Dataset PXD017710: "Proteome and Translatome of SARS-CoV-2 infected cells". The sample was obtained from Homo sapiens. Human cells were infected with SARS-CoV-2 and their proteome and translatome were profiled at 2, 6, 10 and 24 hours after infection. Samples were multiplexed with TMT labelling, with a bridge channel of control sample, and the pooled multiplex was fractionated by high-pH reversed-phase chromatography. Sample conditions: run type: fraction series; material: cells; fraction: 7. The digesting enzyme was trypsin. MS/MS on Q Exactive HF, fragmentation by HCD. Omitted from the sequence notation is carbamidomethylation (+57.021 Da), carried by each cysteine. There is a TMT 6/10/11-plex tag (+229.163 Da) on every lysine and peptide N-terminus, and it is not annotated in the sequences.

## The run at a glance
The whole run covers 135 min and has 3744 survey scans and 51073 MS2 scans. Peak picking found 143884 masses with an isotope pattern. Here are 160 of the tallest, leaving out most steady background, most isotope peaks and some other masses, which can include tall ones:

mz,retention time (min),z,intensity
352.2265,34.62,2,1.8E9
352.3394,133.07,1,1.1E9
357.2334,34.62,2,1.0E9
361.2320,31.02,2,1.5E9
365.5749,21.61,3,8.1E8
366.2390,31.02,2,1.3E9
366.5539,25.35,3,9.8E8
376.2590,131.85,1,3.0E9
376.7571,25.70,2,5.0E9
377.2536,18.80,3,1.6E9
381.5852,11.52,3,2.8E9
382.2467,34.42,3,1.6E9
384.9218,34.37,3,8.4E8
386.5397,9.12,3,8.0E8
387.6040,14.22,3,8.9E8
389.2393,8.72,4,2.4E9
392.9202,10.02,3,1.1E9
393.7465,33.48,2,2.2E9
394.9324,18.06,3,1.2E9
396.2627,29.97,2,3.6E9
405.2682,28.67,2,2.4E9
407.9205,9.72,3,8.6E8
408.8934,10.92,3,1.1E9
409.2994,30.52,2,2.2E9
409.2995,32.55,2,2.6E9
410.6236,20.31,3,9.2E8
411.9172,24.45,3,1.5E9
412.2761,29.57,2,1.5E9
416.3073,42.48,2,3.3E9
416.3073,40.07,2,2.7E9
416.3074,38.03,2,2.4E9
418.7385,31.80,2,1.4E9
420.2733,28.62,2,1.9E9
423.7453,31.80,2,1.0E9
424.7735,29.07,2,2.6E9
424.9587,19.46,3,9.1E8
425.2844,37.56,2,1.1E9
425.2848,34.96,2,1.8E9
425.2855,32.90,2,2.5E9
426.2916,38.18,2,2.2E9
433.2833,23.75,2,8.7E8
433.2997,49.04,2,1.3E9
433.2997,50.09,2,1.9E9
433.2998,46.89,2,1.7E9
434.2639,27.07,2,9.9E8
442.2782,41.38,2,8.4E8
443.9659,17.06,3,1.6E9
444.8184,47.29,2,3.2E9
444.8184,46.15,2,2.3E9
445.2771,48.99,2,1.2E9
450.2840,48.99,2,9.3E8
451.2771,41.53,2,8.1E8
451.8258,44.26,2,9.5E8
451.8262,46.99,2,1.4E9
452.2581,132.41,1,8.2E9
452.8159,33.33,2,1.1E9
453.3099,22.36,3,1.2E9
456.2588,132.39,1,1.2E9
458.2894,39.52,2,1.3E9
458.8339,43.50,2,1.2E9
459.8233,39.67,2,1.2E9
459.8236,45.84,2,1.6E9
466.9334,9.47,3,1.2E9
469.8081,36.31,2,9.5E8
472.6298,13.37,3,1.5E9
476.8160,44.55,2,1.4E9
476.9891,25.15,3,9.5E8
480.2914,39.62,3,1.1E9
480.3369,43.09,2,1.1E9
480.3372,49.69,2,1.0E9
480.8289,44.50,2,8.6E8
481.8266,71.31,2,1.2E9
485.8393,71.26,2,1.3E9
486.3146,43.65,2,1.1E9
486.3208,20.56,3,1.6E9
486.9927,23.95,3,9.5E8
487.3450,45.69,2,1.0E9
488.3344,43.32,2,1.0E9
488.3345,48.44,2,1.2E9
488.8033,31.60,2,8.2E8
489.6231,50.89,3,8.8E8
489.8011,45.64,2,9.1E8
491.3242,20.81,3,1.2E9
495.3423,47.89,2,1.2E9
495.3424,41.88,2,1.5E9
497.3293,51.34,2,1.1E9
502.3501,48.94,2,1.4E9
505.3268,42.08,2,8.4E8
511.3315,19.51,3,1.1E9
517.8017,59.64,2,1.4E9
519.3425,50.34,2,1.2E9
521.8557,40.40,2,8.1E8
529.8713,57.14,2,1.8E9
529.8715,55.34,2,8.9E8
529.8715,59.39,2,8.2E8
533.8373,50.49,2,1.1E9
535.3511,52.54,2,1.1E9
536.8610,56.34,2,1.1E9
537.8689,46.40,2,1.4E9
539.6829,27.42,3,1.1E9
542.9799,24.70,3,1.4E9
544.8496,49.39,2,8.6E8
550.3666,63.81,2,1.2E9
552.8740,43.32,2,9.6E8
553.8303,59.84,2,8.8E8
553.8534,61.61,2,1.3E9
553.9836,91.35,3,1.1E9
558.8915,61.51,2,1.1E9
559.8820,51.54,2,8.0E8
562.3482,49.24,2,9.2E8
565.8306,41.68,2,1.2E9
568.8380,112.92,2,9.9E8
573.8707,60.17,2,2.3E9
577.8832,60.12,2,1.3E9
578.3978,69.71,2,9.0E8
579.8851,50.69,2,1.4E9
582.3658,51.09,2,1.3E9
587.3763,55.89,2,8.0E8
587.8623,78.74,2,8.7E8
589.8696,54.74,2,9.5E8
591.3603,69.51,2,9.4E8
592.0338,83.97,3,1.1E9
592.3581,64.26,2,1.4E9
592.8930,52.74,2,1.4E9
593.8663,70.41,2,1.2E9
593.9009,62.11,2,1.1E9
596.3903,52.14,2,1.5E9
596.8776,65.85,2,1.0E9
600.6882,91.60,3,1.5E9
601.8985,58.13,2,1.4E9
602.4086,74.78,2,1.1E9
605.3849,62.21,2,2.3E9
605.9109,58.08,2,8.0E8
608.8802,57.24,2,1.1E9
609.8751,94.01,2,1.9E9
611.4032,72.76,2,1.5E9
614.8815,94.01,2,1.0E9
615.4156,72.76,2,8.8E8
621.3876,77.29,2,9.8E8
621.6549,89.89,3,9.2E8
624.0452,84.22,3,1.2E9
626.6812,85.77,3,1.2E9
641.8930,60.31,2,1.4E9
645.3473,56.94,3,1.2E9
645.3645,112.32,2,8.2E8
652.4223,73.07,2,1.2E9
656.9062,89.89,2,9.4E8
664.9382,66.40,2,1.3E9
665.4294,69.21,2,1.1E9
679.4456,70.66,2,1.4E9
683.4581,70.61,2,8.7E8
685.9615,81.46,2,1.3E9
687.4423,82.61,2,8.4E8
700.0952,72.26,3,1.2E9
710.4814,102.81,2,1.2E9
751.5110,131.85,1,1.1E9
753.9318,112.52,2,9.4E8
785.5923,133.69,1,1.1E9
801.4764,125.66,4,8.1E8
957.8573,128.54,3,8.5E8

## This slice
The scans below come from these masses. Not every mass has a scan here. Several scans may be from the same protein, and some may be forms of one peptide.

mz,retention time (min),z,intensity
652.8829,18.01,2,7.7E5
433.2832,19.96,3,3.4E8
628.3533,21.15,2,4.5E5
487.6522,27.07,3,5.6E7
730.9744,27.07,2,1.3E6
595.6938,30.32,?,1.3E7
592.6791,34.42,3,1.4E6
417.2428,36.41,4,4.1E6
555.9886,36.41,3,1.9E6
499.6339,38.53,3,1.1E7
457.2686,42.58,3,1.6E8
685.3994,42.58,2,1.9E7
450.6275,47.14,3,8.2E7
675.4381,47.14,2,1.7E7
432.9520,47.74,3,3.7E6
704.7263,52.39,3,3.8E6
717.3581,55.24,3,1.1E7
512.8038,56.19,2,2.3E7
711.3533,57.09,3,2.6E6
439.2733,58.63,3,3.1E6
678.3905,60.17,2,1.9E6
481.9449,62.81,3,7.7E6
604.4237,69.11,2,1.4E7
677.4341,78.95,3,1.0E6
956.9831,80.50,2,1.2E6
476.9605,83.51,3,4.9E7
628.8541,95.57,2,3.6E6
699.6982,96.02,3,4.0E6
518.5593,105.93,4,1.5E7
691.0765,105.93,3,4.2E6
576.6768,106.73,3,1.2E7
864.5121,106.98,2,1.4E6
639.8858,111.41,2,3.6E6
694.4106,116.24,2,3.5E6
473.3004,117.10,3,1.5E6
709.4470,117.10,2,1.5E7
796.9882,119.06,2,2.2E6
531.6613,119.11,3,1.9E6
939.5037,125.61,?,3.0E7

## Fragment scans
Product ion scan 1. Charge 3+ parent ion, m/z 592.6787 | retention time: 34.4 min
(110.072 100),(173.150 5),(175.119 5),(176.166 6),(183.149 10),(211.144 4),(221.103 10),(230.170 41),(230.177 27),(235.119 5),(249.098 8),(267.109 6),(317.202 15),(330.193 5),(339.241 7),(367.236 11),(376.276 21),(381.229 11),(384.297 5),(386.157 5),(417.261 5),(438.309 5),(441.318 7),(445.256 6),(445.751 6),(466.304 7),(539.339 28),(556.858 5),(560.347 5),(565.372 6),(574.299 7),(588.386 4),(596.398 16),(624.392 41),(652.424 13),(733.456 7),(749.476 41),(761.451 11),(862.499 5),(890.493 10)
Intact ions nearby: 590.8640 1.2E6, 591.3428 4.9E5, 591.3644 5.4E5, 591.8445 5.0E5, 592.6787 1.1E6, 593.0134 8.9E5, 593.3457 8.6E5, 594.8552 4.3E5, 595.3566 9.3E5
Assignments: 110.07 [imm H]; 183.15 [PL-CO internal]; 211.14 [PL internal]; 230.17 [intact tag]; 235.12 [HP internal]; 249.10 [HE-H2O internal]; 267.11 [HE internal]; 317.20 [b1]; 376.28 [y1]; 381.23 [b5 2+]; 445.26 [PPLH internal]; 445.75 [b6 2+]; 539.34 [y2]; 574.30 [PPLHE internal]; 596.40 [a4]; 624.39 [b4]; 652.42 [y3]; 733.46 [a5]; 749.48 [y4]; 761.45 [b5]; 862.50 [a6]; 890.49 [b6]
Proposed sequence: SPPLHEHPLYK, 99%
Protein: Large ribosomal subunit protein mL37 (MRPL37, Q9BZE1)

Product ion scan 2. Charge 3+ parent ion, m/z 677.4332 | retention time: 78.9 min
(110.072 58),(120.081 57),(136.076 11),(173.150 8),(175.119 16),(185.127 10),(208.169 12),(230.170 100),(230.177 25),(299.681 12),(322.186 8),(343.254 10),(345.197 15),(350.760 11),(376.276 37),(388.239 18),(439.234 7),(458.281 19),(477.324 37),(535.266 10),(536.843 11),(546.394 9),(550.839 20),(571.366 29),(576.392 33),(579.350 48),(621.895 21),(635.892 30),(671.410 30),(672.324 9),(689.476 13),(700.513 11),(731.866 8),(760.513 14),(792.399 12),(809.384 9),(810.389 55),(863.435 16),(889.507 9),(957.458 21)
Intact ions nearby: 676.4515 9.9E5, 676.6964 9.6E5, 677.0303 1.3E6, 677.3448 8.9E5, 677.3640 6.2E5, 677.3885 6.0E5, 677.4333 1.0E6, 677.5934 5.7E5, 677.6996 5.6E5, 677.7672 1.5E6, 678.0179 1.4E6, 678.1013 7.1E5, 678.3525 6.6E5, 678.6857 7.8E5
Assignments: 230.17 [intact tag]; 343.25 [b1]; 350.76 [b2 2+]; 376.28 [y1]; 477.32 [y2]; 550.84 [b6 2+]; 576.39 [y3]; 579.35 [b7 2+]; 635.89 [b8 2+]; 671.41 [b9 2+]; 689.48 [y4]; 700.51 [b2]; 760.51 [y5]
Proposed sequence: LKPSSEGLAIVTK, 99%
Protein: RNA-binding protein RO60 (RO60, P10155)

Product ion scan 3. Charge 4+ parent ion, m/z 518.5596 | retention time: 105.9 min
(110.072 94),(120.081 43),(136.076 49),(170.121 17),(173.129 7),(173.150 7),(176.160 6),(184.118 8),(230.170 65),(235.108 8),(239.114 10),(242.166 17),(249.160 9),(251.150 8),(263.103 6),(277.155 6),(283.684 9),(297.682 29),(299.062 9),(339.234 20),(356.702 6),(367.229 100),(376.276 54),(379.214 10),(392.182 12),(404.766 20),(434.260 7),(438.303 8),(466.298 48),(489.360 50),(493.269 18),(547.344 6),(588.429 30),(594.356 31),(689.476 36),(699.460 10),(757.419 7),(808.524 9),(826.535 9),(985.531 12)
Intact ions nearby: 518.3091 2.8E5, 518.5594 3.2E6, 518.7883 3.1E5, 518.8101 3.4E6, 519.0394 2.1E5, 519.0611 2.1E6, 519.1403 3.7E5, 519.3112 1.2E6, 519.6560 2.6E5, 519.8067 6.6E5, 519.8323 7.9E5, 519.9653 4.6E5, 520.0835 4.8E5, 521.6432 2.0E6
Assignments: 110.07 [imm H]; 120.08 [imm F]; 136.08 [imm Y]; 184.12 [b1 2+]; 230.17 [intact tag]; 235.11 [DF-CO internal]; 239.11 [HT internal]; 249.16 [YL-CO internal]; 251.15 [LH internal]; 263.10 [DF internal]; 277.16 [YL internal]; 297.68 [b3 2+]; 339.23 [a1]; 367.23 [b1]; 376.28 [y1]; 379.21 [b4 2+]; 392.18 [YLD internal]; 404.77 [y5-H2O 2+]; 438.30 [a2]; 466.30 [b2]; 489.36 [y2]; 493.27 [b6 2+]; 588.43 [y3]; 594.36 [b3]; 689.48 [y4]; 757.42 [b4]; 808.52 [y5-H2O]; 826.54 [y5]; 985.53 [b6]
Proposed sequence: HVQYLDFLHTVIK, 99%
Protein: Inositol 1,4,5-trisphosphate-gated calcium channel ITPR3 (ITPR3, Q14573)

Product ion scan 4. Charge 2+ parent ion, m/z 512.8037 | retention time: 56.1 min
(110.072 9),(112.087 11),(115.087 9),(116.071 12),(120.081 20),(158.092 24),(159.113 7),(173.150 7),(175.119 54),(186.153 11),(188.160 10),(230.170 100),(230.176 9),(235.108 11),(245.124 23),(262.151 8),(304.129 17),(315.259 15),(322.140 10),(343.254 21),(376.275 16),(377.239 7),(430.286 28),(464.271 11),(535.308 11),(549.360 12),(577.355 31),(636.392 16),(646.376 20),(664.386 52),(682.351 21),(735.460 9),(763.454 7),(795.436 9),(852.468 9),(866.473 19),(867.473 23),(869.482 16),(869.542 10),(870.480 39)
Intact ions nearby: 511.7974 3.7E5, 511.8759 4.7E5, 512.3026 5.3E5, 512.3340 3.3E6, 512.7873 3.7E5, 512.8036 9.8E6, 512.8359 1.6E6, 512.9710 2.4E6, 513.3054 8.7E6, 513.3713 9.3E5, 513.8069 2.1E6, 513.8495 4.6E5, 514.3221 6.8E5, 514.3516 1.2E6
Assignments: 112.09 [imm R-NH3]; 120.08 [imm F]; 158.09 [y1-NH3]; 175.12 [y1]; 230.17 [intact tag]; 235.11 [SF internal]; 245.12 [y2-NH3]; 262.15 [y2]; 304.13 [SFS-H2O internal]; 315.26 [a1]; 322.14 [SFS internal]; 343.25 [b1]; 430.29 [b2]; 549.36 [a3]; 577.36 [b3]; 636.39 [a4]; 646.38 [b4-H2O]; 664.39 [b4]; 682.35 [y6]; 735.46 [a5]; 763.45 [b5]
Proposed sequence: LSFSVSR, 99%
Protein: Large ribosomal subunit protein mL43 (MRPL43, Q8N983)

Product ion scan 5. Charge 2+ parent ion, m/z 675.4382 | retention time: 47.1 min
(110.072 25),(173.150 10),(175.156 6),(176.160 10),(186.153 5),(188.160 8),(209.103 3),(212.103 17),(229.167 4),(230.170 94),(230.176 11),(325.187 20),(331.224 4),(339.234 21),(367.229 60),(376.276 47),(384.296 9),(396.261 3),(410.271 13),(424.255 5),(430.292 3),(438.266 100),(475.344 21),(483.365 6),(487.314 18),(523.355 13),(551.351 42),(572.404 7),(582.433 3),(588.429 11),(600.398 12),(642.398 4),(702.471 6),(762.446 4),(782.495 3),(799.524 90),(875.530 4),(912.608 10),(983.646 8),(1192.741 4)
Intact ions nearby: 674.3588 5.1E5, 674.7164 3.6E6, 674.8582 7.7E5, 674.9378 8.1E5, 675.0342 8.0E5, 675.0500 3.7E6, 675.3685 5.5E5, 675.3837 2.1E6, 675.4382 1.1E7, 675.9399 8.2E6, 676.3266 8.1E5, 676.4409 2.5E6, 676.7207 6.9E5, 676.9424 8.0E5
Assignments: 110.07 [imm H]; 212.10 [PN internal]; 230.17 [intact tag]; 325.19 [IPN internal]; 339.23 [a1]; 367.23 [b1]; 376.28 [y1]; 410.27 [a2]; 424.26 [PNLV internal]; 438.27 [b2]; 475.34 [y2]; 523.36 [a3]; 551.35 [b3]; 588.43 [y3]; 702.47 [y4]; 762.45 [b5]; 782.50 [y5-NH3]; 799.52 [y5]; 875.53 [b6]; 912.61 [y6]; 983.65 [y7]
Proposed sequence: HAIPNLVK, 99%
Protein: Catenin delta-1 (CTNND1, O60716)

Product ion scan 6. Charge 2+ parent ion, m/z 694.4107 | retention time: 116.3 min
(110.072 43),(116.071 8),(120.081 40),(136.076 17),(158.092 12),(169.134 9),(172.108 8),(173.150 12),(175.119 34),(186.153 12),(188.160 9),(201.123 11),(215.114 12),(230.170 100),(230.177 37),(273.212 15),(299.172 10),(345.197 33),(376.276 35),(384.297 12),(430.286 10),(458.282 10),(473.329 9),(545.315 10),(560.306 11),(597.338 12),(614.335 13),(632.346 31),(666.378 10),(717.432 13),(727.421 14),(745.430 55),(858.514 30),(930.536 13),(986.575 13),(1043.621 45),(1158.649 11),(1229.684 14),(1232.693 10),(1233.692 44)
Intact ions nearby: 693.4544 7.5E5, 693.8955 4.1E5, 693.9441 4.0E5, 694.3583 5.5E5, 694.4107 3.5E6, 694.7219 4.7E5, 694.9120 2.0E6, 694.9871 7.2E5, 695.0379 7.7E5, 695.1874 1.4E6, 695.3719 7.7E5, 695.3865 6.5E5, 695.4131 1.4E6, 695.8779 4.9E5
Assignments: 158.09 [y1-NH3]; 175.12 [y1]; 215.11 [y2-NH3]; 230.17 [intact tag]; 299.17 [QAV internal]; 345.20 [b1]; 430.29 [a2]; 458.28 [b2]; 545.32 [b3]; 614.34 [b4-H2O]; 632.35 [b4]; 717.43 [a5]; 727.42 [b5-H2O]; 745.43 [b5]; 858.51 [b6]; 930.54 [y9]; 986.58 [b7]; 1043.62 [y10]
Proposed sequence: DLSSLLQAVGR, 99%
Protein: Exportin-6 (XPO6, Q96QU8)

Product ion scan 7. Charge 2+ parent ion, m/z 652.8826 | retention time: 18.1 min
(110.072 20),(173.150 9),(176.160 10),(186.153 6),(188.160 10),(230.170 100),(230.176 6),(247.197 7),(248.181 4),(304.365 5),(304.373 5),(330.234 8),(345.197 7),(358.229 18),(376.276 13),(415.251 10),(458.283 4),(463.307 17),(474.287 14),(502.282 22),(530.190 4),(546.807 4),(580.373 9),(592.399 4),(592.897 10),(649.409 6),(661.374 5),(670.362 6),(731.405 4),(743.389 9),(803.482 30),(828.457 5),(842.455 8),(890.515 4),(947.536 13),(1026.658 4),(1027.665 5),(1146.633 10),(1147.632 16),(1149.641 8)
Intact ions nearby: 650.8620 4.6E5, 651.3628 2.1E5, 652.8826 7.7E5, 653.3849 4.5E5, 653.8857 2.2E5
Assignments: 230.17 [intact tag]; 330.23 [a1]; 358.23 [b1]; 376.28 [y1]; 415.25 [b2]; 463.31 [y2]; 474.29 [a3]; 502.28 [b3]; 649.41 [y4]; 743.39 [b6]; 803.48 [y6]; 842.46 [b7]; 890.52 [y7]; 947.54 [y8]
Proposed sequence: QGSPGSVSK, 99%
Protein: Insulin-like growth factor 2 mRNA-binding protein 3 (IGF2BP3, O00425)

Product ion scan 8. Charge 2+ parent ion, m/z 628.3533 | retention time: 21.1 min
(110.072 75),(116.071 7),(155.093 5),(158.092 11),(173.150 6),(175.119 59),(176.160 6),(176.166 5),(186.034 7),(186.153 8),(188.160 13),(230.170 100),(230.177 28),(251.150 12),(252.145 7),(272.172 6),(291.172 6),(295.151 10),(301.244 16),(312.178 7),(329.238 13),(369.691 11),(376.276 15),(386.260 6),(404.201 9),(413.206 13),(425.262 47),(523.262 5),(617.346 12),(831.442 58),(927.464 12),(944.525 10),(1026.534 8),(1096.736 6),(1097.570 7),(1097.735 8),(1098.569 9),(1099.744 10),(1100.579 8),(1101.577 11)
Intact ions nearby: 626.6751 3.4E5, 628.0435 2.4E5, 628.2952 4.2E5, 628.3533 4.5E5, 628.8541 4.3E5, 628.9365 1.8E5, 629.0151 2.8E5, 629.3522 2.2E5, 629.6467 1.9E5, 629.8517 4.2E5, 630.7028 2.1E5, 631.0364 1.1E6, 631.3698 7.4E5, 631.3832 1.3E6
Assignments: 110.07 [imm H]; 158.09 [y1-NH3]; 175.12 [y1]; 230.17 [intact tag]; 251.15 [LH internal]; 295.15 [y2-NH3]; 301.24 [a1]; 312.18 [y2]; 329.24 [b1]; 386.26 [b2]; 425.26 [y3]; 523.26 [y4-NH3]; 617.35 [b5]; 831.44 [b7]; 927.46 [y9]; 944.53 [b8]
Proposed sequence: VGGSSVDLHR, 99%
Protein: Catenin delta-1 (CTNND1, O60716)

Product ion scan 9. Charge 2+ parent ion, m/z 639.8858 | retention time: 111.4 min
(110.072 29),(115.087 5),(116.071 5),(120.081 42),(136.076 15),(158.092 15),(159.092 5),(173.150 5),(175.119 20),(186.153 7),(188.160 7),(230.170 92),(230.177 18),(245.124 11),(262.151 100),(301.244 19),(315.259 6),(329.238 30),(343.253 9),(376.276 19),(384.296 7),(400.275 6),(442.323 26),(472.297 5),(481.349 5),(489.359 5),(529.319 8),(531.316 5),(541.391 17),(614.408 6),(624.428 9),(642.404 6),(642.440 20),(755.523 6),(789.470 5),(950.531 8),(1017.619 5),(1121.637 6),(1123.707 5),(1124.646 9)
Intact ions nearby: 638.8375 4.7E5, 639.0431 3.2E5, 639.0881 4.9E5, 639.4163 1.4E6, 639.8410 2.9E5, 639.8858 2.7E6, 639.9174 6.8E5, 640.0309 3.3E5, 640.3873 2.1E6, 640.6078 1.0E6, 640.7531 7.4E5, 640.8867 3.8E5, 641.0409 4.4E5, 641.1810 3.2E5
Assignments: 120.08 [imm F]; 158.09 [y1-NH3]; 175.12 [y1]; 230.17 [intact tag]; 245.12 [y2-NH3]; 262.15 [y2]; 301.24 [a1]; 329.24 [b1]; 442.32 [b2]; 541.39 [b3]; 624.43 [b4-H2O]; 642.44 [b4]; 755.52 [b5]; 950.53 [y8]; 1017.62 [b7]
Proposed sequence: VLVTLFDSR, 99%
Protein: Neurofibromin (NF1, P21359)

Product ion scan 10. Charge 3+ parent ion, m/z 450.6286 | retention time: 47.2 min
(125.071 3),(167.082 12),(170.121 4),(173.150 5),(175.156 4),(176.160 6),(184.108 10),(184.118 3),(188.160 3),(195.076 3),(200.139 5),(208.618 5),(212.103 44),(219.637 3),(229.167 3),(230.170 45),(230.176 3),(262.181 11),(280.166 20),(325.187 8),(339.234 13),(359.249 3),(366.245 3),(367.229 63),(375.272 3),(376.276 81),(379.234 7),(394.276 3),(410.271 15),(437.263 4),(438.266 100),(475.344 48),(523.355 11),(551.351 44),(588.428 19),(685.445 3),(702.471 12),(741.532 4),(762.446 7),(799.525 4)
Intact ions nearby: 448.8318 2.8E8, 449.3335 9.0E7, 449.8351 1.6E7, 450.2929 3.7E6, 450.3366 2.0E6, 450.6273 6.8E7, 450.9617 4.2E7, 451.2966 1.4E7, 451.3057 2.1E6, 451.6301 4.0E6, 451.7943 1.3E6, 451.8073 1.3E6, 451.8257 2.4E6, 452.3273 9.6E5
Same neutral mass as scan 5, at another charge and at about the same time. The peaks in common include that scan's b2, b3, b5, y1, y2, y3, y4 and y5.
Assignments: 184.11 [PN-CO internal]; 184.12 [b1 2+]; 212.10 [PN internal]; 219.64 [b2 2+]; 230.17 [intact tag]; 325.19 [IPN internal]; 339.23 [a1]; 359.25 [y1-NH3]; 367.23 [b1]; 376.28 [y1]; 410.27 [a2]; 438.27 [b2]; 475.34 [y2]; 523.36 [a3]; 551.35 [b3]; 588.43 [y3]; 685.45 [y4-NH3]; 702.47 [y4]; 762.45 [b5]; 799.53 [y5]
Proposed sequence: HAIPNLVK, 99%
Protein: Catenin delta-1 (CTNND1, O60716)

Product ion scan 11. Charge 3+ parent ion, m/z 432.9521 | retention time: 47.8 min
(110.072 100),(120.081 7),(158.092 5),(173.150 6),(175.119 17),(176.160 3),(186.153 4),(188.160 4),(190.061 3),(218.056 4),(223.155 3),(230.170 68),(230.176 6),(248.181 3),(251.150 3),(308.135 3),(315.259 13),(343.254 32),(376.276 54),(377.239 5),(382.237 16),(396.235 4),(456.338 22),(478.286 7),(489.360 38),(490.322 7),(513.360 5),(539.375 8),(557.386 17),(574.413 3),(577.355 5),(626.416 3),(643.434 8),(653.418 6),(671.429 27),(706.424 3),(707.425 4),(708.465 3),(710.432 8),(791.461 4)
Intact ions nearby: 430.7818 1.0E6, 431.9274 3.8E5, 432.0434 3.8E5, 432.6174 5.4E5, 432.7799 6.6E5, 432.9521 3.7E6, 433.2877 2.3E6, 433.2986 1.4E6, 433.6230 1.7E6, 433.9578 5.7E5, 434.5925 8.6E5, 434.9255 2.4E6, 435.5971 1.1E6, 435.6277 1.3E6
Assignments: 110.07 [imm H]; 223.16 [HL-CO internal]; 230.17 [intact tag]; 251.15 [HL internal]; 315.26 [a1]; 343.25 [b1]; 376.28 [y1]; 396.24 [b5-NH3 2+]; 456.34 [b2]; 489.36 [y2]; 539.38 [b3-H2O]; 557.39 [b3]; 626.42 [y3]; 643.43 [a4]; 653.42 [b4-H2O]; 671.43 [b4]; 791.46 [b5-NH3]
Proposed sequence: LLTNHLK, 99%
Protein: RNA-binding protein RO60 (RO60, P10155) (or a close relative)

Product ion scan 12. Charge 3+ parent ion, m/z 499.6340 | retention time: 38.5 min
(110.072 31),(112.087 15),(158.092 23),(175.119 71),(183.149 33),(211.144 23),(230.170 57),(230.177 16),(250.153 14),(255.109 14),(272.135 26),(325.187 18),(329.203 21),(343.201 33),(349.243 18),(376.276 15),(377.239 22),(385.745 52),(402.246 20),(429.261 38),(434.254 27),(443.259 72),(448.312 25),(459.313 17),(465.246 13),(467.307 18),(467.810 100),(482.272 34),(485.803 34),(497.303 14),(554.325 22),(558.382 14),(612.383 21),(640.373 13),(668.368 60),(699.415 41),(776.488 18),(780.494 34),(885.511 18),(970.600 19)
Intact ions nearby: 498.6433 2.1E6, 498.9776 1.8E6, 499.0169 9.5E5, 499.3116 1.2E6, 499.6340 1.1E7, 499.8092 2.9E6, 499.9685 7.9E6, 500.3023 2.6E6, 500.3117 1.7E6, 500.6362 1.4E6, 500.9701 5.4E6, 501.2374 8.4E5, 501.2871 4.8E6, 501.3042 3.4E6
Assignments: 112.09 [imm R-NH3]; 158.09 [y1-NH3]; 175.12 [y1]; 183.15 [LP-CO internal]; 211.14 [LP internal]; 230.17 [intact tag]; 250.15 [y4 2+]; 272.14 [y2-NH3]; 325.19 [PLN internal]; 343.20 [b4 2+]; 402.25 [y3]; 434.25 [b6-H2O 2+]; 443.26 [b6 2+]; 482.27 [y4-NH3]; 497.30 [b2-NH3]; 554.33 [b3-NH3]; 612.38 [y5]; 668.37 [b4-NH3]; 699.42 [y6]; 885.51 [b6]
Proposed sequence: RQGNLSLPLNR, 99%
Protein: NAD kinase 2, mitochondrial (NADK2, Q4G0N4)

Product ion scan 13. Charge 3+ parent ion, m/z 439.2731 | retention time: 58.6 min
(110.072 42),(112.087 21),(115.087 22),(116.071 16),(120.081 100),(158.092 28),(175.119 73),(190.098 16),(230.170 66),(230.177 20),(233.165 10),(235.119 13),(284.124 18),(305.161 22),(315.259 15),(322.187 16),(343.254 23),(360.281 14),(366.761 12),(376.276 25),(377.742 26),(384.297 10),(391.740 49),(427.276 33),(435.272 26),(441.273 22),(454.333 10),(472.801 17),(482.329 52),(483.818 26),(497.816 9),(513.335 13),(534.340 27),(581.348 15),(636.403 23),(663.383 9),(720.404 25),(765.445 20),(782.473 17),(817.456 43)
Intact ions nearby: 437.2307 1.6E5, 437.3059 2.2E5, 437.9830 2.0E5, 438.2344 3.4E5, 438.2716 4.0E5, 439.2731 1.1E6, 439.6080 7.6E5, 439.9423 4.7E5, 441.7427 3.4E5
Assignments: 112.09 [imm R-NH3]; 120.08 [imm F]; 158.09 [y1-NH3]; 175.12 [y1]; 230.17 [intact tag]; 284.12 [PGE internal]; 305.16 [y2-NH3]; 315.26 [a1]; 322.19 [y2]; 343.25 [b1]; 391.74 [b5 2+]; 435.27 [y3]; 441.27 [b6 2+]; 482.33 [b2-NH3]; 497.82 [b7 2+]; 534.34 [y4]; 636.40 [b4-NH3]; 663.38 [y5]; 720.40 [y6]; 765.45 [b5-NH3]; 782.47 [b5]; 817.46 [y7]
Proposed sequence: IRPGEVLFR, 99%
Protein: GDP-D-glucose phosphorylase 1 (GDPGP1, Q6ZNW5)

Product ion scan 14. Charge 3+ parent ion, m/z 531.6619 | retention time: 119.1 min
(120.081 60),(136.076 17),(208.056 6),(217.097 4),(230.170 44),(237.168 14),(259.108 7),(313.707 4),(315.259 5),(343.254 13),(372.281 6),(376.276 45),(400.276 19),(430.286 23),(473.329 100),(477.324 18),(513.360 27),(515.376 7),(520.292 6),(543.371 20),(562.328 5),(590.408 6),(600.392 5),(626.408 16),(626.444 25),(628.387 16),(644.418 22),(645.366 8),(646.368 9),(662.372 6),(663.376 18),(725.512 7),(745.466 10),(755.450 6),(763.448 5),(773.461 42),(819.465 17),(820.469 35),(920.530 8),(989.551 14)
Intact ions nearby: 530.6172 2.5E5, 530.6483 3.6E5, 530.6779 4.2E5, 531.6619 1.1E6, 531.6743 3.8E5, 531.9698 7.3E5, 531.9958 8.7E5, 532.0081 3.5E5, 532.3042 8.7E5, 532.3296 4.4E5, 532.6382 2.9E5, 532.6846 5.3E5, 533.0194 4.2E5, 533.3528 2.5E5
Assignments: 120.08 [imm F]; 230.17 [intact tag]; 237.17 [y2 2+]; 315.26 [a1]; 343.25 [b1]; 376.28 [y1]; 430.29 [b2]; 473.33 [y2]; 515.38 [a3]; 543.37 [b3]; 626.41 [b4-H2O]; 644.42 [b4]; 745.47 [a5]; 755.45 [b5-H2O]; 773.46 [b5]; 920.53 [b6]; 989.55 [b7-H2O]
Proposed sequence: LSLTEFSLPK, 99%
Protein: Neurofibromin (NF1, P21359)

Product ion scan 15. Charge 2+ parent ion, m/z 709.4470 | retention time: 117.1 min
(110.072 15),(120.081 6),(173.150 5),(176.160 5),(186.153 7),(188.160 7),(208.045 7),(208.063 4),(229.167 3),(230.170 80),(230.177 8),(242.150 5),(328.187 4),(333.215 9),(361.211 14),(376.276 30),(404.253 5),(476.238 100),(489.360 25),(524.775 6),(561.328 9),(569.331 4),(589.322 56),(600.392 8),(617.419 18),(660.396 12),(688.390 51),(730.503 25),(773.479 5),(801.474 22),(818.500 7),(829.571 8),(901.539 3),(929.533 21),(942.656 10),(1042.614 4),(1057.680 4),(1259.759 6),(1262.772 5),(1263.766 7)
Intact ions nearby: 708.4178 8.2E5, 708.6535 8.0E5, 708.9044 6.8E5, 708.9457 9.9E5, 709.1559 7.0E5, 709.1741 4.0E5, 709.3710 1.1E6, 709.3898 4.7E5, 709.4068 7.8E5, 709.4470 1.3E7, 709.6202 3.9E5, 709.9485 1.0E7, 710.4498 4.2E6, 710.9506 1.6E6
Assignments: 230.17 [intact tag]; 242.15 [LQ internal]; 328.19 [DLV internal]; 333.22 [a1]; 361.21 [b1]; 376.28 [y1]; 476.24 [b2]; 489.36 [y2]; 561.33 [a3]; 589.32 [b3]; 600.39 [y3-NH3]; 617.42 [y3]; 660.40 [a4]; 688.39 [b4]; 730.50 [y4]; 773.48 [a5]; 801.47 [b5]; 829.57 [y5]; 901.54 [a6]; 929.53 [b6]; 942.66 [y6]; 1042.61 [b7]; 1057.68 [y7]
Proposed sequence: MDLVLQLK, 99%
Protein: Inositol 1,4,5-trisphosphate-gated calcium channel ITPR3 (ITPR3, Q14573) (or a close relative)

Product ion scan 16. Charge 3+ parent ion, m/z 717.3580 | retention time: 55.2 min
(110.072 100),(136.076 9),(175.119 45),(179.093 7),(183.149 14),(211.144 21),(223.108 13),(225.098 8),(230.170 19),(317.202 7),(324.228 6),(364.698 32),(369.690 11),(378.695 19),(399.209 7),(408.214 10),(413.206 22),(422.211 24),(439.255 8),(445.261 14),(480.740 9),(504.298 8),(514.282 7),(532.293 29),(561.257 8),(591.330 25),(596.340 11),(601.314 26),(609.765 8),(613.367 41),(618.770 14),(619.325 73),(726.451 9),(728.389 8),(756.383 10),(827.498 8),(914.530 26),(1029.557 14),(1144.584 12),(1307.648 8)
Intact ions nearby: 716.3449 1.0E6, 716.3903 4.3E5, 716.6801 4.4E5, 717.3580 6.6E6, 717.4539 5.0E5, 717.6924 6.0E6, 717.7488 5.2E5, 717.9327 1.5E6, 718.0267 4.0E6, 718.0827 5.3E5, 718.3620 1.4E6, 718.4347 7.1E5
Assignments: 110.07 [imm H]; 136.08 [imm Y]; 175.12 [y1]; 183.15 [LP-CO internal]; 211.14 [LP internal]; 225.10 [SH internal]; 230.17 [intact tag]; 317.20 [b1]; 324.23 [LPL internal]; 369.69 [b5-H2O 2+]; 378.70 [b5 2+]; 413.21 [b6-H2O 2+]; 422.21 [b6 2+]; 439.26 [PLID internal]; 445.26 [b2]; 504.30 [a3]; 514.28 [b3-H2O]; 532.29 [b3]; 561.26 [b8 2+]; 591.33 [a4]; 596.34 [y5-NH3]; 601.31 [b4-H2O]; 609.77 [b9-H2O 2+]; 613.37 [y5]; 618.77 [b9 2+]; 619.33 [b4]; 726.45 [y6]; 728.39 [a5]; 756.38 [b5]; 827.50 [y7]; 914.53 [y8]; 1029.56 [y9]; 1144.58 [y10]; 1307.65 [y11]
Proposed sequence: SQSSHSYDDSTLPLIDR, 99%
Protein: Catenin delta-1 (CTNND1, O60716)

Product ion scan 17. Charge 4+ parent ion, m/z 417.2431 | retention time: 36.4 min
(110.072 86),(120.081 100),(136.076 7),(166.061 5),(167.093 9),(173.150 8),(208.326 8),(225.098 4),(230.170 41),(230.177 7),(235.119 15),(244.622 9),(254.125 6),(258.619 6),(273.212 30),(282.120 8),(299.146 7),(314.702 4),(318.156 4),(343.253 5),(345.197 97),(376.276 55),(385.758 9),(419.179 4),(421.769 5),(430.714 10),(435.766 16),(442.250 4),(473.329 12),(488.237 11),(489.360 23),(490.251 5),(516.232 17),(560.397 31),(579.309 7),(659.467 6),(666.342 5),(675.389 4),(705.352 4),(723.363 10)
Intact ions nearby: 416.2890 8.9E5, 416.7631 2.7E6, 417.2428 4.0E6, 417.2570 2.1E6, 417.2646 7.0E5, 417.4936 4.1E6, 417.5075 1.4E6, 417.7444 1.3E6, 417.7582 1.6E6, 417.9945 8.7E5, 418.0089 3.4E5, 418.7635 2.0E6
Assignments: 110.07 [imm H]; 120.08 [imm F]; 225.10 [HS internal]; 230.17 [intact tag]; 235.12 [PH internal]; 282.12 [HSG internal]; 345.20 [b1]; 376.28 [y1]; 419.18 [HSGH internal]; 430.71 [b6 2+]; 442.25 [b2]; 489.36 [y2]; 516.23 [PHSGH internal]; 560.40 [y3]; 579.31 [b3]; 659.47 [y4]; 666.34 [b4]; 705.35 [b5-H2O]; 723.36 [b5]
Proposed sequence: DPHSGHFVALK, 99%
Protein: Cyclin-dependent kinase 4 (CDK4, P11802)

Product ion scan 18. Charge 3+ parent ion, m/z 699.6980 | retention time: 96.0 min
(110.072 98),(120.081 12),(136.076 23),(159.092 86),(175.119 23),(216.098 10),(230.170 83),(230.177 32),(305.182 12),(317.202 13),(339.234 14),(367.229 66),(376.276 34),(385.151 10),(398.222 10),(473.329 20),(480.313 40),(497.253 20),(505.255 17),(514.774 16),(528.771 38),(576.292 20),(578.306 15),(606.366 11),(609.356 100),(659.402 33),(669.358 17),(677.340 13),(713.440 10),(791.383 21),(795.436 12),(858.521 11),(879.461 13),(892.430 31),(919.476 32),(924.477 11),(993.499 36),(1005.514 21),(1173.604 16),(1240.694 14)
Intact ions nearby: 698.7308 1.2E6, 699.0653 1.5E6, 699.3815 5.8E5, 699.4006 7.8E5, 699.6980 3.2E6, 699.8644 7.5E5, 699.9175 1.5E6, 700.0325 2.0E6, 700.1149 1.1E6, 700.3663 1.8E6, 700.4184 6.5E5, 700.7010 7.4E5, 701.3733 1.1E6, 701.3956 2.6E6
Assignments: 110.07 [imm H]; 159.09 [imm W]; 175.12 [y1]; 216.10 [TN internal]; 230.17 [intact tag]; 305.18 [b3 2+]; 339.23 [a1]; 367.23 [b1]; 385.15 [WES[Dehydrated] internal]; 398.22 [b4 2+]; 480.31 [b2]; 497.25 [b6 2+]; 505.26 [y4]; 576.29 [y5]; 578.31 [y11-H2O 2+]; 609.36 [b3]; 677.34 [y6]; 791.38 [y7]; 795.44 [b4]; 892.43 [y8]; 924.48 [b5]; 993.50 [b6]; 1005.51 [y9]; 1173.60 [y11]
Proposed sequence: HIEWES[Dehydrated]VLTNTAGCLR, 90%
Protein: Catenin delta-1 (CTNND1, O60716)

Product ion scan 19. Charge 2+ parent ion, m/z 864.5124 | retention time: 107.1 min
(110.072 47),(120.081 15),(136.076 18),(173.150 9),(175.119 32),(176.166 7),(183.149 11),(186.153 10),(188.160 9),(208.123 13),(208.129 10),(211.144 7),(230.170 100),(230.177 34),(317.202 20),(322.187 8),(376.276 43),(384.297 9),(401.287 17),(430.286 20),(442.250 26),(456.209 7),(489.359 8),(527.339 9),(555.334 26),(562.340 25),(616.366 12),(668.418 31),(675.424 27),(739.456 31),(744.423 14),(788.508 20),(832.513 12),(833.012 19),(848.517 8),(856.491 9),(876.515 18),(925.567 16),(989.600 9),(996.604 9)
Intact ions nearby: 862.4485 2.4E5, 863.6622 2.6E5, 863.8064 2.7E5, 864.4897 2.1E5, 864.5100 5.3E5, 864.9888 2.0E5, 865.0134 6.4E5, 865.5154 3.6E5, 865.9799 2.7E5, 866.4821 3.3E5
Assignments: 110.07 [imm H]; 230.17 [intact tag]; 322.19 [LAH internal]; 376.28 [y1]; 442.25 [b2-CH4SO]; 555.33 [b3-CH4SO]; 562.34 [y3]; 668.42 [b4-CH4SO]; 675.42 [y4]; 739.46 [b5-CH4SO]; 788.51 [y5]; 832.51 [precursor-CH4SO 2+]; 833.01 [precursor-CH4SO 2+ iso1]; 876.52 [b6-CH4SO]; 925.57 [y6]; 989.60 [b7-CH4SO]; 996.60 [y7]
Proposed sequence: M[Oxidation]ELLAHLLGEK, 99%
Protein: Glutathione S-transferase kappa 1 (GSTK1, Q9Y2Q3)

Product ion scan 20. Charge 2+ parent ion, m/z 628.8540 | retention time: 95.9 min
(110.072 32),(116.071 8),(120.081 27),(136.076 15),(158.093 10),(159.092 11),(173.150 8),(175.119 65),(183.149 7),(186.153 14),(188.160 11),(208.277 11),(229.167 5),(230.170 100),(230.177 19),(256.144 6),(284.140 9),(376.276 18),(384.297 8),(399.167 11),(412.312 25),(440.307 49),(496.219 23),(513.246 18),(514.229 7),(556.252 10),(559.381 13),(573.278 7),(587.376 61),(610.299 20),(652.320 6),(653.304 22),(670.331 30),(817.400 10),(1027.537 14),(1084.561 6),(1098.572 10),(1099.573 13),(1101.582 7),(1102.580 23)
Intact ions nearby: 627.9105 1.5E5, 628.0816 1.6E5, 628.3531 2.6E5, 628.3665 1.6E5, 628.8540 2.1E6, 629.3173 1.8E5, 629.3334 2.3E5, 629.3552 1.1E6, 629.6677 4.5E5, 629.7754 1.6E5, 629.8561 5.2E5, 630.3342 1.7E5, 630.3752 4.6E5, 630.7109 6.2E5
Assignments: 120.08 [imm F]; 158.09 [y1-NH3]; 159.09 [imm W]; 175.12 [y1]; 230.17 [intact tag]; 256.14 [PW-CO internal]; 284.14 [PW internal]; 399.17 [PWD internal]; 412.31 [a2]; 440.31 [b2]; 496.22 [PPWD internal]; 556.25 [y4-NH3]; 559.38 [a3]; 573.28 [y4]; 587.38 [b3]; 652.32 [y5-H2O]; 653.30 [y5-NH3]; 670.33 [y5]; 817.40 [y6]
Proposed sequence: PIFPPWDR, 98%
Protein: Large ribosomal subunit protein mL37 (MRPL37, Q9BZE1)

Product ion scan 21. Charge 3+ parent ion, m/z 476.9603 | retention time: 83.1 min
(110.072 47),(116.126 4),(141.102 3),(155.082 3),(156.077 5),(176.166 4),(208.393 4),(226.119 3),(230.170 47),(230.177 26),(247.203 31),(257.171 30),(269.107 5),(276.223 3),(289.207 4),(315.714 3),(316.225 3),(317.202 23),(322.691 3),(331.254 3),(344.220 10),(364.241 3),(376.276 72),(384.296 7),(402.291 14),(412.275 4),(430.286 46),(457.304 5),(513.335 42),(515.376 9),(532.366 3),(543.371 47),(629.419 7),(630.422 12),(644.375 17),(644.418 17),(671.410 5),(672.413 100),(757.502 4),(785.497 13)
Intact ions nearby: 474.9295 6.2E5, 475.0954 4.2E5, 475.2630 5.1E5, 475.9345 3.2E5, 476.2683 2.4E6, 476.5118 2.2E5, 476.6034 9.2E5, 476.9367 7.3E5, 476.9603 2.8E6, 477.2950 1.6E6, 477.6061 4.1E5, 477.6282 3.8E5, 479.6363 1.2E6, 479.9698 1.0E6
Assignments: 110.07 [imm H]; 230.17 [intact tag]; 257.17 [y2 2+]; 269.11 [MH internal]; 289.21 [a1]; 317.20 [b1]; 322.69 [y3 2+]; 376.28 [y1]; 402.29 [a2]; 412.28 [b2-H2O]; 430.29 [b2]; 513.34 [y2]; 515.38 [a3]; 543.37 [b3]; 644.38 [y3]; 644.42 [a4]; 672.41 [b4]; 757.50 [a5]; 785.50 [b5]
Proposed sequence: SILEIMHK, 99%
Protein: Insulin-like growth factor 2 mRNA-binding protein 3 (IGF2BP3, O00425)

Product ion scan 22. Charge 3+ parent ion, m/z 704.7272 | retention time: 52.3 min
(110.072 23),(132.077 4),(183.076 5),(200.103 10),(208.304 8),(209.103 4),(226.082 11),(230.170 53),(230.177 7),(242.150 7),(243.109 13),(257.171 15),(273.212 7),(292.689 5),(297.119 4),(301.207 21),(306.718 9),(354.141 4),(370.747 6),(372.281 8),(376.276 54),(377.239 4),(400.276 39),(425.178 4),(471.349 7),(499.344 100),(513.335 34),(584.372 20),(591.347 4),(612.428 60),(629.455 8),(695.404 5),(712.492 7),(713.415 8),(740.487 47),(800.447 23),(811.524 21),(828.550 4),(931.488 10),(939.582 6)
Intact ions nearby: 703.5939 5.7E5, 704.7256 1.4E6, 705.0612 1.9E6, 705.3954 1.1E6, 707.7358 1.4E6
Assignments: 110.07 [imm H]; 200.10 [QA internal]; 209.10 [AH internal]; 230.17 [intact tag]; 242.15 [LQ internal]; 243.11 [QN internal]; 257.17 [y2 2+]; 273.21 [a1]; 292.69 [y3 2+]; 301.21 [b1]; 372.28 [a2]; 376.28 [y1]; 400.28 [b2]; 425.18 [SEAH internal]; 471.35 [a3]; 499.34 [b3]; 513.34 [y2]; 584.37 [y3]; 612.43 [b4]; 695.40 [y4-H2O]; 712.49 [a5]; 713.42 [y4]; 740.49 [b5]; 800.45 [y5]; 811.52 [b6]; 931.49 [y6]; 939.58 [b7]
Proposed sequence: AVVLQAQNQMSEAHK, 99%
Protein: Anaphase-promoting complex subunit 5 (ANAPC5, Q9UJX4)

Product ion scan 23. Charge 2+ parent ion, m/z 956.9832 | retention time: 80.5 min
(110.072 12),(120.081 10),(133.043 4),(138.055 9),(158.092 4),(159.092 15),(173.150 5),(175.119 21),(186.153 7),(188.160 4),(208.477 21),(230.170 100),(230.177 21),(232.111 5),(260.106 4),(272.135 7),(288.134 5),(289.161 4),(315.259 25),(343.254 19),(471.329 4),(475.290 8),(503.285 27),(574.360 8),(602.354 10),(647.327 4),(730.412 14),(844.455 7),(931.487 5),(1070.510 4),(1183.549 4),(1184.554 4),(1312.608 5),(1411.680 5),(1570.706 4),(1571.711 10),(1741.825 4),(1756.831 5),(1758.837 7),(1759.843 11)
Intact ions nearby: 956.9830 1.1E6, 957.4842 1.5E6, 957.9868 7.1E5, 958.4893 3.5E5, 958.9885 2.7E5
Assignments: 120.08 [imm F]; 133.04 [imm C(cam)]; 158.09 [y1-NH3]; 159.09 [imm W]; 175.12 [y1]; 230.17 [intact tag]; 232.11 [CV-CO internal]; 260.11 [CV internal]; 272.14 [y2-NH3]; 288.13 [TW internal]; 289.16 [y2]; 315.26 [a1]; 343.25 [b1]; 475.29 [a2]; 503.29 [b2]; 574.36 [a3]; 602.35 [b3]; 647.33 [y5]; 730.41 [b4]; 844.46 [b5]; 931.49 [b6]; 1183.55 [y10]; 1184.55 [y10 iso1]; 1570.71 [y13]
Proposed sequence: ICVQNSTFSATWNR, 99%
Protein: Large ribosomal subunit protein mL37 (MRPL37, Q9BZE1)

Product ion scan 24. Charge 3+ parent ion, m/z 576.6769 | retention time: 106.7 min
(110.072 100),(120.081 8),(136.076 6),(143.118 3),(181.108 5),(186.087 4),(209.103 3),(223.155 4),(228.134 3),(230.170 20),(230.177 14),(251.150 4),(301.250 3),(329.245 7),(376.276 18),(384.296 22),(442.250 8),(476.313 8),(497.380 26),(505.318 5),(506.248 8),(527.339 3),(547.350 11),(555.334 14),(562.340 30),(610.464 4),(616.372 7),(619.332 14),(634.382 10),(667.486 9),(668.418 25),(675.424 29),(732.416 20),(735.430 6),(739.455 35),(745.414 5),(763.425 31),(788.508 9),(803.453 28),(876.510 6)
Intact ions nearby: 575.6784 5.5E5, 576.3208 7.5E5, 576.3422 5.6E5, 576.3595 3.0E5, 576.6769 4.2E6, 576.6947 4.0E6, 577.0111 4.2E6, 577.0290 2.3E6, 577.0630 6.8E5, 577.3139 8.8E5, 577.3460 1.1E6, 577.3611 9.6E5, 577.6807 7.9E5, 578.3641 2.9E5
Same neutral mass as scan 19, at another charge and at about the same time. Shared peaks include scan 19's y1, y3, y4 and y5.
Assignments: 110.07 [imm H]; 181.11 [AH-CO internal]; 209.10 [AH internal]; 223.16 [HL-CO internal]; 230.17 [intact tag]; 251.15 [HL internal]; 376.28 [y1]; 442.25 [b2-CH4SO]; 505.32 [y2]; 506.25 [b2]; 555.33 [b3-CH4SO]; 562.34 [y3]; 619.33 [b3]; 668.42 [b4-CH4SO]; 675.42 [y4]; 732.42 [b4]; 739.46 [b5-CH4SO]; 788.51 [y5]; 803.45 [b5]; 876.51 [b6-CH4SO]
Proposed sequence: M[Oxidation]ELLAHLLGEK, 99%
Protein: Glutathione S-transferase kappa 1 (GSTK1, Q9Y2Q3)

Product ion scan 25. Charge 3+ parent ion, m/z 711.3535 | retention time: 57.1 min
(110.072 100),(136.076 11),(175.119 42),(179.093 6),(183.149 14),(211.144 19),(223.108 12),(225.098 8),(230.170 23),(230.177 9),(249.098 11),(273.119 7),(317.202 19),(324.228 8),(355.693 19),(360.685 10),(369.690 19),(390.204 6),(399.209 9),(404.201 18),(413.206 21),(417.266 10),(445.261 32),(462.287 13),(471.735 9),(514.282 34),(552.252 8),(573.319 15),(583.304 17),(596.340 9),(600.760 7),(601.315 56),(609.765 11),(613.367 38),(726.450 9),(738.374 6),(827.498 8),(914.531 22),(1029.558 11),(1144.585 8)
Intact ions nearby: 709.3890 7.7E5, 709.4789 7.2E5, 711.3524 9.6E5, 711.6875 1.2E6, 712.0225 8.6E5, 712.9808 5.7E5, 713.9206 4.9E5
Relative to scan 16, this peptide measures about 18.01 Da lighter. Recurring here: scan 16's b2, y1, y5, y6, y7, y8, y9 and y10. Shifted by that mass, divided by the ion's charge: that scan's b3 to 514.28, b4 to 601.32, b5 to 738.37, b5 2+ to 369.69, b6 2+ to 413.21.
Assignments: 110.07 [imm H]; 136.08 [imm Y]; 175.12 [y1]; 183.15 [LP-CO internal]; 211.14 [LP internal]; 225.10 [SH internal]; 230.17 [intact tag]; 273.12 [y2-NH3]; 317.20 [b1]; 324.23 [LPL internal]; 360.69 [b5-H2O 2+]; 369.69 [b5 2+]; 404.20 [b6-H2O 2+]; 413.21 [b6 2+]; 417.27 [a2]; 445.26 [b2]; 514.28 [b3]; 552.25 [b8 2+]; 573.32 [a4]; 583.30 [b4-H2O]; 596.34 [y5-NH3]; 600.76 [b9-H2O 2+]; 601.32 [b4]; 609.77 [b9 2+]; 613.37 [y5]; 726.45 [y6]; 738.37 [b5]; 827.50 [y7]; 914.53 [y8]; 1029.56 [y9]; 1144.59 [y10]
Proposed sequence: SQS[Dehydrated]SHSYDDSTLPLIDR, 70%; else SQSS[Dehydrated]HSYDDSTLPLIDR, 20%
Protein: Catenin delta-1 (CTNND1, O60716)

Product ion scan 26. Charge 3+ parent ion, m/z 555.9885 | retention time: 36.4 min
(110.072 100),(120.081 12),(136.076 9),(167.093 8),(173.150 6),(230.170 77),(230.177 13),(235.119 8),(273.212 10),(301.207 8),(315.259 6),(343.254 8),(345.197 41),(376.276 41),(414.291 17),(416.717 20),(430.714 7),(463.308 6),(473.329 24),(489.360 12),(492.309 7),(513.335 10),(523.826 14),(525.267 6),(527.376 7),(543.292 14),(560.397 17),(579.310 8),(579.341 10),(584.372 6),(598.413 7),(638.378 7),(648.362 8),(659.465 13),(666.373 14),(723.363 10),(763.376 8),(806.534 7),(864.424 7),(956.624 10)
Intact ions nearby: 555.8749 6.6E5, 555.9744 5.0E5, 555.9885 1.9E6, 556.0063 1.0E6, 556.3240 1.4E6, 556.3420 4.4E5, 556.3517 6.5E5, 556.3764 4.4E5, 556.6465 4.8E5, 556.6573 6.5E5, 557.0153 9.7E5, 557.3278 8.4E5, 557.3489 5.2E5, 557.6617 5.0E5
Same neutral mass as scan 17, at another charge and at about the same time. Shared peaks include scan 17's b1, b3, b5, b6 2+, y1, y2, y3 and y4.
Assignments: 110.07 [imm H]; 120.08 [imm F]; 230.17 [intact tag]; 235.12 [PH internal]; 345.20 [b1]; 376.28 [y1]; 430.71 [b6 2+]; 489.36 [y2]; 560.40 [y3]; 579.31 [b3]; 659.47 [y4]; 723.36 [b5]; 806.53 [y5]
Proposed sequence: DPHSGHFVALK, 99%
Protein: Cyclin-dependent kinase 4 (CDK4, P11802)

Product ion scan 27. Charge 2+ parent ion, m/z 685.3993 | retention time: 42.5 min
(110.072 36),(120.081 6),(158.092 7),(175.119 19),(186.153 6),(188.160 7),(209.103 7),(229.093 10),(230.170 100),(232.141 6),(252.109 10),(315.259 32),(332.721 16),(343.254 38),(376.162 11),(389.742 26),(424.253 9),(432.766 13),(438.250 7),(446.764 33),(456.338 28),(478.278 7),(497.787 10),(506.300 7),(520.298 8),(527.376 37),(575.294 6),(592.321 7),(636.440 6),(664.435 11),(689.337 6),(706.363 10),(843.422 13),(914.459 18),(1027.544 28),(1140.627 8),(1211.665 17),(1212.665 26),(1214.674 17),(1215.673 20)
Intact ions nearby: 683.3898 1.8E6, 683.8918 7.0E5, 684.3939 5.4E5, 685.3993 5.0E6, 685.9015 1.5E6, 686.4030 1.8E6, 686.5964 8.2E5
Assignments: 110.07 [imm H]; 120.08 [imm F]; 158.09 [y1-NH3]; 175.12 [y1]; 209.10 [AH internal]; 229.09 [NN internal]; 230.17 [intact tag]; 232.14 [y2]; 252.11 [HN internal]; 315.26 [a1]; 343.25 [b1]; 376.16 [NNF internal]; 389.74 [b5 2+]; 438.25 [b6-NH3 2+]; 446.76 [b6 2+]; 456.34 [b2]; 478.28 [y4]; 520.30 [b7 2+]; 527.38 [b3]; 575.29 [y5-NH3]; 592.32 [y5]; 636.44 [a4]; 664.44 [b4]; 689.34 [y6-NH3]; 706.36 [y6]; 843.42 [y7]; 914.46 [y8]; 1027.54 [y9]
Proposed sequence: ILAHNNFVGR, 99%
Protein: Insulin-like growth factor 2 mRNA-binding protein 3 (IGF2BP3, O00425) (or a close relative)

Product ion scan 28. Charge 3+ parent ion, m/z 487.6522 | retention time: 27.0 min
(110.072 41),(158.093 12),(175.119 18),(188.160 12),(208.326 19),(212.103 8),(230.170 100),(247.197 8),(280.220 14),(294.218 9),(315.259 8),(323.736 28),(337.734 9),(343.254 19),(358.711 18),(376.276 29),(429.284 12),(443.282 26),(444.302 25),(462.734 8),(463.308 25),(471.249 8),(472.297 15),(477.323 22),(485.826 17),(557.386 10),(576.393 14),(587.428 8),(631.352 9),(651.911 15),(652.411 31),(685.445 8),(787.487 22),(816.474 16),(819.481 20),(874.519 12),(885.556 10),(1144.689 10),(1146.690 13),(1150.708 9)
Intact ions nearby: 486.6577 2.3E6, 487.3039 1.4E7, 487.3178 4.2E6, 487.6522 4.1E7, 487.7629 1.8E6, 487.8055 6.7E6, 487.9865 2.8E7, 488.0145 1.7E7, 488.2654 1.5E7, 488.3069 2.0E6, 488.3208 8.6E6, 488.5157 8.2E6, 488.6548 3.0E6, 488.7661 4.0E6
Assignments: 230.17 [intact tag]; 294.22 [b1 2+]; 337.73 [b2 2+]; 376.28 [y1]; 443.28 [b4 2+]; 463.31 [y2]; 576.39 [y3]; 587.43 [b1]; 787.49 [y5]; 874.52 [y6]; 885.56 [b4]
Proposed sequence: KSPNLSK, 99%
Protein: Copine-8 (CPNE8, Q86YQ8) (or a close relative)

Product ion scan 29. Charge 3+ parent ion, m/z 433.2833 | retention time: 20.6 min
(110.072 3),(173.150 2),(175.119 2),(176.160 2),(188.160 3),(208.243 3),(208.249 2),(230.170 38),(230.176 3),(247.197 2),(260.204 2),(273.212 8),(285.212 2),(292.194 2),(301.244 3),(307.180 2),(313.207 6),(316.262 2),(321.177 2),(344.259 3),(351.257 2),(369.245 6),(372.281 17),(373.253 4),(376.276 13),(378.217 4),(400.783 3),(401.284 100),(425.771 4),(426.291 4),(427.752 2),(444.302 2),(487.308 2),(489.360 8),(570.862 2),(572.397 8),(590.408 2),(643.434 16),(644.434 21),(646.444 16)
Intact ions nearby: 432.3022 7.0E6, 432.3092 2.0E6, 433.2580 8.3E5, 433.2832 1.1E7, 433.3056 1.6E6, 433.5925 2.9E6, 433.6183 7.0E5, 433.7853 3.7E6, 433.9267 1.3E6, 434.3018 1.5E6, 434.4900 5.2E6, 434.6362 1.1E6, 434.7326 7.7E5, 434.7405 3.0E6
Assignments: 230.17 [intact tag]; 376.28 [y1]; 489.36 [y2]; 572.40 [y3-H2O]; 590.41 [y3]
Proposed sequence: RPPQTIK, 90%
Protein: GDP-D-glucose phosphorylase 1 (GDPGP1, Q6ZNW5)

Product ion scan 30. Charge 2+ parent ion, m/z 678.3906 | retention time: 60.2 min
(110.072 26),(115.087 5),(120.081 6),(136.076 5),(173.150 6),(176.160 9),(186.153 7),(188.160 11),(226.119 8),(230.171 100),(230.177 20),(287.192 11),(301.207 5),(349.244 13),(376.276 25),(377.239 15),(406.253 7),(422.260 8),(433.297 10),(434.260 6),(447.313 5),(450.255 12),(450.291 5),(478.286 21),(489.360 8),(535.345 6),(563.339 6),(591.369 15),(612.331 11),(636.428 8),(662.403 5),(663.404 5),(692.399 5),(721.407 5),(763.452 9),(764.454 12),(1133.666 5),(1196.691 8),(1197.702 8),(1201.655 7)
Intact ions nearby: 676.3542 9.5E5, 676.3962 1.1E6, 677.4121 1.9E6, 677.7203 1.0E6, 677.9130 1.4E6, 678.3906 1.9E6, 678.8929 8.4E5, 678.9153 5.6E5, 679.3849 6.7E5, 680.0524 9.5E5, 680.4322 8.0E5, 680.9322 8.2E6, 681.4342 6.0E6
Assignments: 136.08 [imm Y]; 230.17 [intact tag]; 287.19 [b1]; 376.28 [y1]; 422.26 [a2]; 433.30 [y2]; 450.26 [b2]; 535.35 [a3]; 563.34 [b3]; 692.40 [y5]; 721.41 [b5]
Proposed sequence: GYLTGMAGK, 99%
Protein: Arylsulfatase A (ARSA, P15289)

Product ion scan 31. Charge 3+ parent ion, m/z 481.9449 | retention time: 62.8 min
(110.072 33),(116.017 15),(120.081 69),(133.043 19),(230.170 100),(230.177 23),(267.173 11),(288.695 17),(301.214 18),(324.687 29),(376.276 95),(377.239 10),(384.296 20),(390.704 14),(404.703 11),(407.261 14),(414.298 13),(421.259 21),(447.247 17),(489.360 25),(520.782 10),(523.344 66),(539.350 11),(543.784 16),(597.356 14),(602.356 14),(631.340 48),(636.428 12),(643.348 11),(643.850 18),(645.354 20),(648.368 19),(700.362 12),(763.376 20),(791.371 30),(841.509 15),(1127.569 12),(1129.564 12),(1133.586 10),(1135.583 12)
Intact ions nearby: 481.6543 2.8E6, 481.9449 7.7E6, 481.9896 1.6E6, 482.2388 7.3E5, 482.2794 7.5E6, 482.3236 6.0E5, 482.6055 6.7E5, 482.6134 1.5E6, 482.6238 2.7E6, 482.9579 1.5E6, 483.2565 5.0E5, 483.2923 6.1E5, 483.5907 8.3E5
Assignments: 120.08 [imm F]; 133.04 [imm C(cam)]; 230.17 [intact tag]; 267.17 [b2 2+]; 324.69 [b3 2+]; 376.28 [y1]; 377.24 [b1]; 404.70 [b4 2+]; 523.34 [y2]; 631.34 [b3-NH3]; 636.43 [y3]; 648.37 [b3]; 791.37 [b4-NH3]
Proposed sequence: FRDCLFK, 99%
Protein: Inositol 1,4,5-trisphosphate-gated calcium channel ITPR3 (ITPR3, Q14573) (or a close relative)

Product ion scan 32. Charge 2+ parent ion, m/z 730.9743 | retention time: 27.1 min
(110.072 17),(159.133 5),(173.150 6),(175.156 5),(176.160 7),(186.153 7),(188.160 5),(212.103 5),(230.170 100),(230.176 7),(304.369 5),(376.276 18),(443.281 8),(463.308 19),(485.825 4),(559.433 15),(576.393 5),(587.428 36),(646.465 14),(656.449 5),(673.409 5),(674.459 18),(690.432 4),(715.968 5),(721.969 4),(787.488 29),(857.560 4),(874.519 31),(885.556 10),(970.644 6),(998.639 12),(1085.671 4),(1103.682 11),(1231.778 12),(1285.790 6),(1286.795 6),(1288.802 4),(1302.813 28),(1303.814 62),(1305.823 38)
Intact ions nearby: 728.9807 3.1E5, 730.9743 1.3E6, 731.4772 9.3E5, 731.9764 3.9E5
The same neutral mass as scan 28, at another charge and at about the same time. Shared peaks include that scan's b1, b4, b4 2+, y1, y2, y3, y5 and y6.
Assignments: 212.10 [PN internal]; 230.17 [intact tag]; 376.28 [y1]; 443.28 [b4 2+]; 463.31 [y2]; 559.43 [a1]; 576.39 [y3]; 587.43 [b1]; 646.47 [a2]; 656.45 [b2-H2O]; 673.41 [y4-NH3]; 674.46 [b2]; 690.43 [y4]; 721.97 [precursor-H2O 2+]; 787.49 [y5]; 857.56 [a4]; 874.52 [y6]; 885.56 [b4]; 970.64 [a5]; 998.64 [b5]; 1085.67 [b6]
Proposed sequence: KSPNLSK, 99%
Protein: Copine-8 (CPNE8, Q86YQ8) (or a close relative)

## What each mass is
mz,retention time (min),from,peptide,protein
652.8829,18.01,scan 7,QGSPGSVSK,IGF2BP3
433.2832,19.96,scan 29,RPPQTIK,GDPGP1
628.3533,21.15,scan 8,VGGSSVDLHR,CTNND1
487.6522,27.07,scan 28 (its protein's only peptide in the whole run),KSPNLSK,CPNE8 (or a close relative) (rests on one peptide)
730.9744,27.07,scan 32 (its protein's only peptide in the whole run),KSPNLSK,CPNE8 (or a close relative) (rests on one peptide)
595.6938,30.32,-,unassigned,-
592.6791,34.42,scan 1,SPPLHEHPLYK,MRPL37
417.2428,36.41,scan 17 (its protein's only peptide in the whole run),DPHSGHFVALK,CDK4 (rests on one peptide)
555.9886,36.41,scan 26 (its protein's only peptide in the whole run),DPHSGHFVALK,CDK4 (rests on one peptide)
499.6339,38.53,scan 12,RQGNLSLPLNR,NADK2
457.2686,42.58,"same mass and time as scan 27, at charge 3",ILAHNNFVGR,IGF2BP3 (or a close relative)
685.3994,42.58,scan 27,ILAHNNFVGR,IGF2BP3 (or a close relative)
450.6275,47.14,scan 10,HAIPNLVK,CTNND1
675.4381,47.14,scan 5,HAIPNLVK,CTNND1
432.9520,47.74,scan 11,LLTNHLK,RO60 (or a close relative)
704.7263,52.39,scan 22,AVVLQAQNQMSEAHK,ANAPC5
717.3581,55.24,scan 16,SQSSHSYDDSTLPLIDR,CTNND1
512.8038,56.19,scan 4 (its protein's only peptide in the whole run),LSFSVSR,MRPL43 (rests on one peptide)
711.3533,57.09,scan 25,SQS[Dehydrated]SHSYDDSTLPLIDR (site uncertain),CTNND1
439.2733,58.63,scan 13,IRPGEVLFR,GDPGP1
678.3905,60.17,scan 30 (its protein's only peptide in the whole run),GYLTGMAGK,ARSA (rests on one peptide)
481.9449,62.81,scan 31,FRDCLFK,ITPR3 (or a close relative)
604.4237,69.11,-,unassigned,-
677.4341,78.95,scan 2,LKPSSEGLAIVTK,RO60
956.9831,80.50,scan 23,ICVQNSTFSATWNR,MRPL37
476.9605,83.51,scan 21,SILEIMHK,IGF2BP3
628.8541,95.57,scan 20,PIFPPWDR,MRPL37
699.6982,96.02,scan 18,HIEWES[Dehydrated]VLTNTAGCLR,CTNND1
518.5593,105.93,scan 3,HVQYLDFLHTVIK,ITPR3
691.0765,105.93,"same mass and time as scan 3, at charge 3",HVQYLDFLHTVIK,ITPR3
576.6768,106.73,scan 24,M[Oxidation]ELLAHLLGEK,GSTK1
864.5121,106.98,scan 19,M[Oxidation]ELLAHLLGEK,GSTK1
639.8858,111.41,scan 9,VLVTLFDSR,NF1
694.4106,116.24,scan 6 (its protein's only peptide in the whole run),DLSSLLQAVGR,XPO6 (rests on one peptide)
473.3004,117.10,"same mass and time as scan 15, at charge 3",MDLVLQLK,ITPR3 (or a close relative)
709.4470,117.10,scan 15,MDLVLQLK,ITPR3 (or a close relative)
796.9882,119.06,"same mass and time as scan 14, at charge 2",LSLTEFSLPK,NF1
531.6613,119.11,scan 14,LSLTEFSLPK,NF1
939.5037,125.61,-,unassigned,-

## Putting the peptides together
- Scans 1, 20 and 23: 3 peptides of Large ribosomal subunit protein mL37 (MRPL37, Q9BZE1). These scans cover residues 73-80, 90-100 and 202-215 of its 423 residues.
- Scans 2 and 11: 2 peptides of RNA-binding protein RO60 (RO60, P10155). These scans cover residues 188-200 and 258-264 of its 538 residues. 1 of the peptides could also come from a close relative.
- Scans 3, 15 and 31: 3 peptides of Inositol 1,4,5-trisphosphate-gated calcium channel ITPR3 (ITPR3, Q14573). These scans cover residues 52-58, 1296-1308 and 1986-1993 of its 2671 residues. 2 of the peptides could also come from a close relative.
- Scans 5, 8, 10, 16, 18 and 25: 4 peptides of Catenin delta-1 (CTNND1, O60716). These scans cover residues 265-274, 520-535, 750-757 and 859-875 of its 968 residues.
- Scans 7, 21 and 27: 3 peptides of Insulin-like growth factor 2 mRNA-binding protein 3 (IGF2BP3, O00425). These scans cover residues 182-190, 259-266 and 281-290 of its 579 residues. 1 of the peptides could also come from a close relative.
- Scans 9 and 14: 2 peptides of Neurofibromin (NF1, P21359). These scans cover residues 1242-1250 and 2151-2160 of its 2839 residues.
- Scans 13 and 29: 2 peptides of GDP-D-glucose phosphorylase 1 (GDPGP1, Q6ZNW5). These scans cover residues 107-113 and 129-137 of its 385 residues.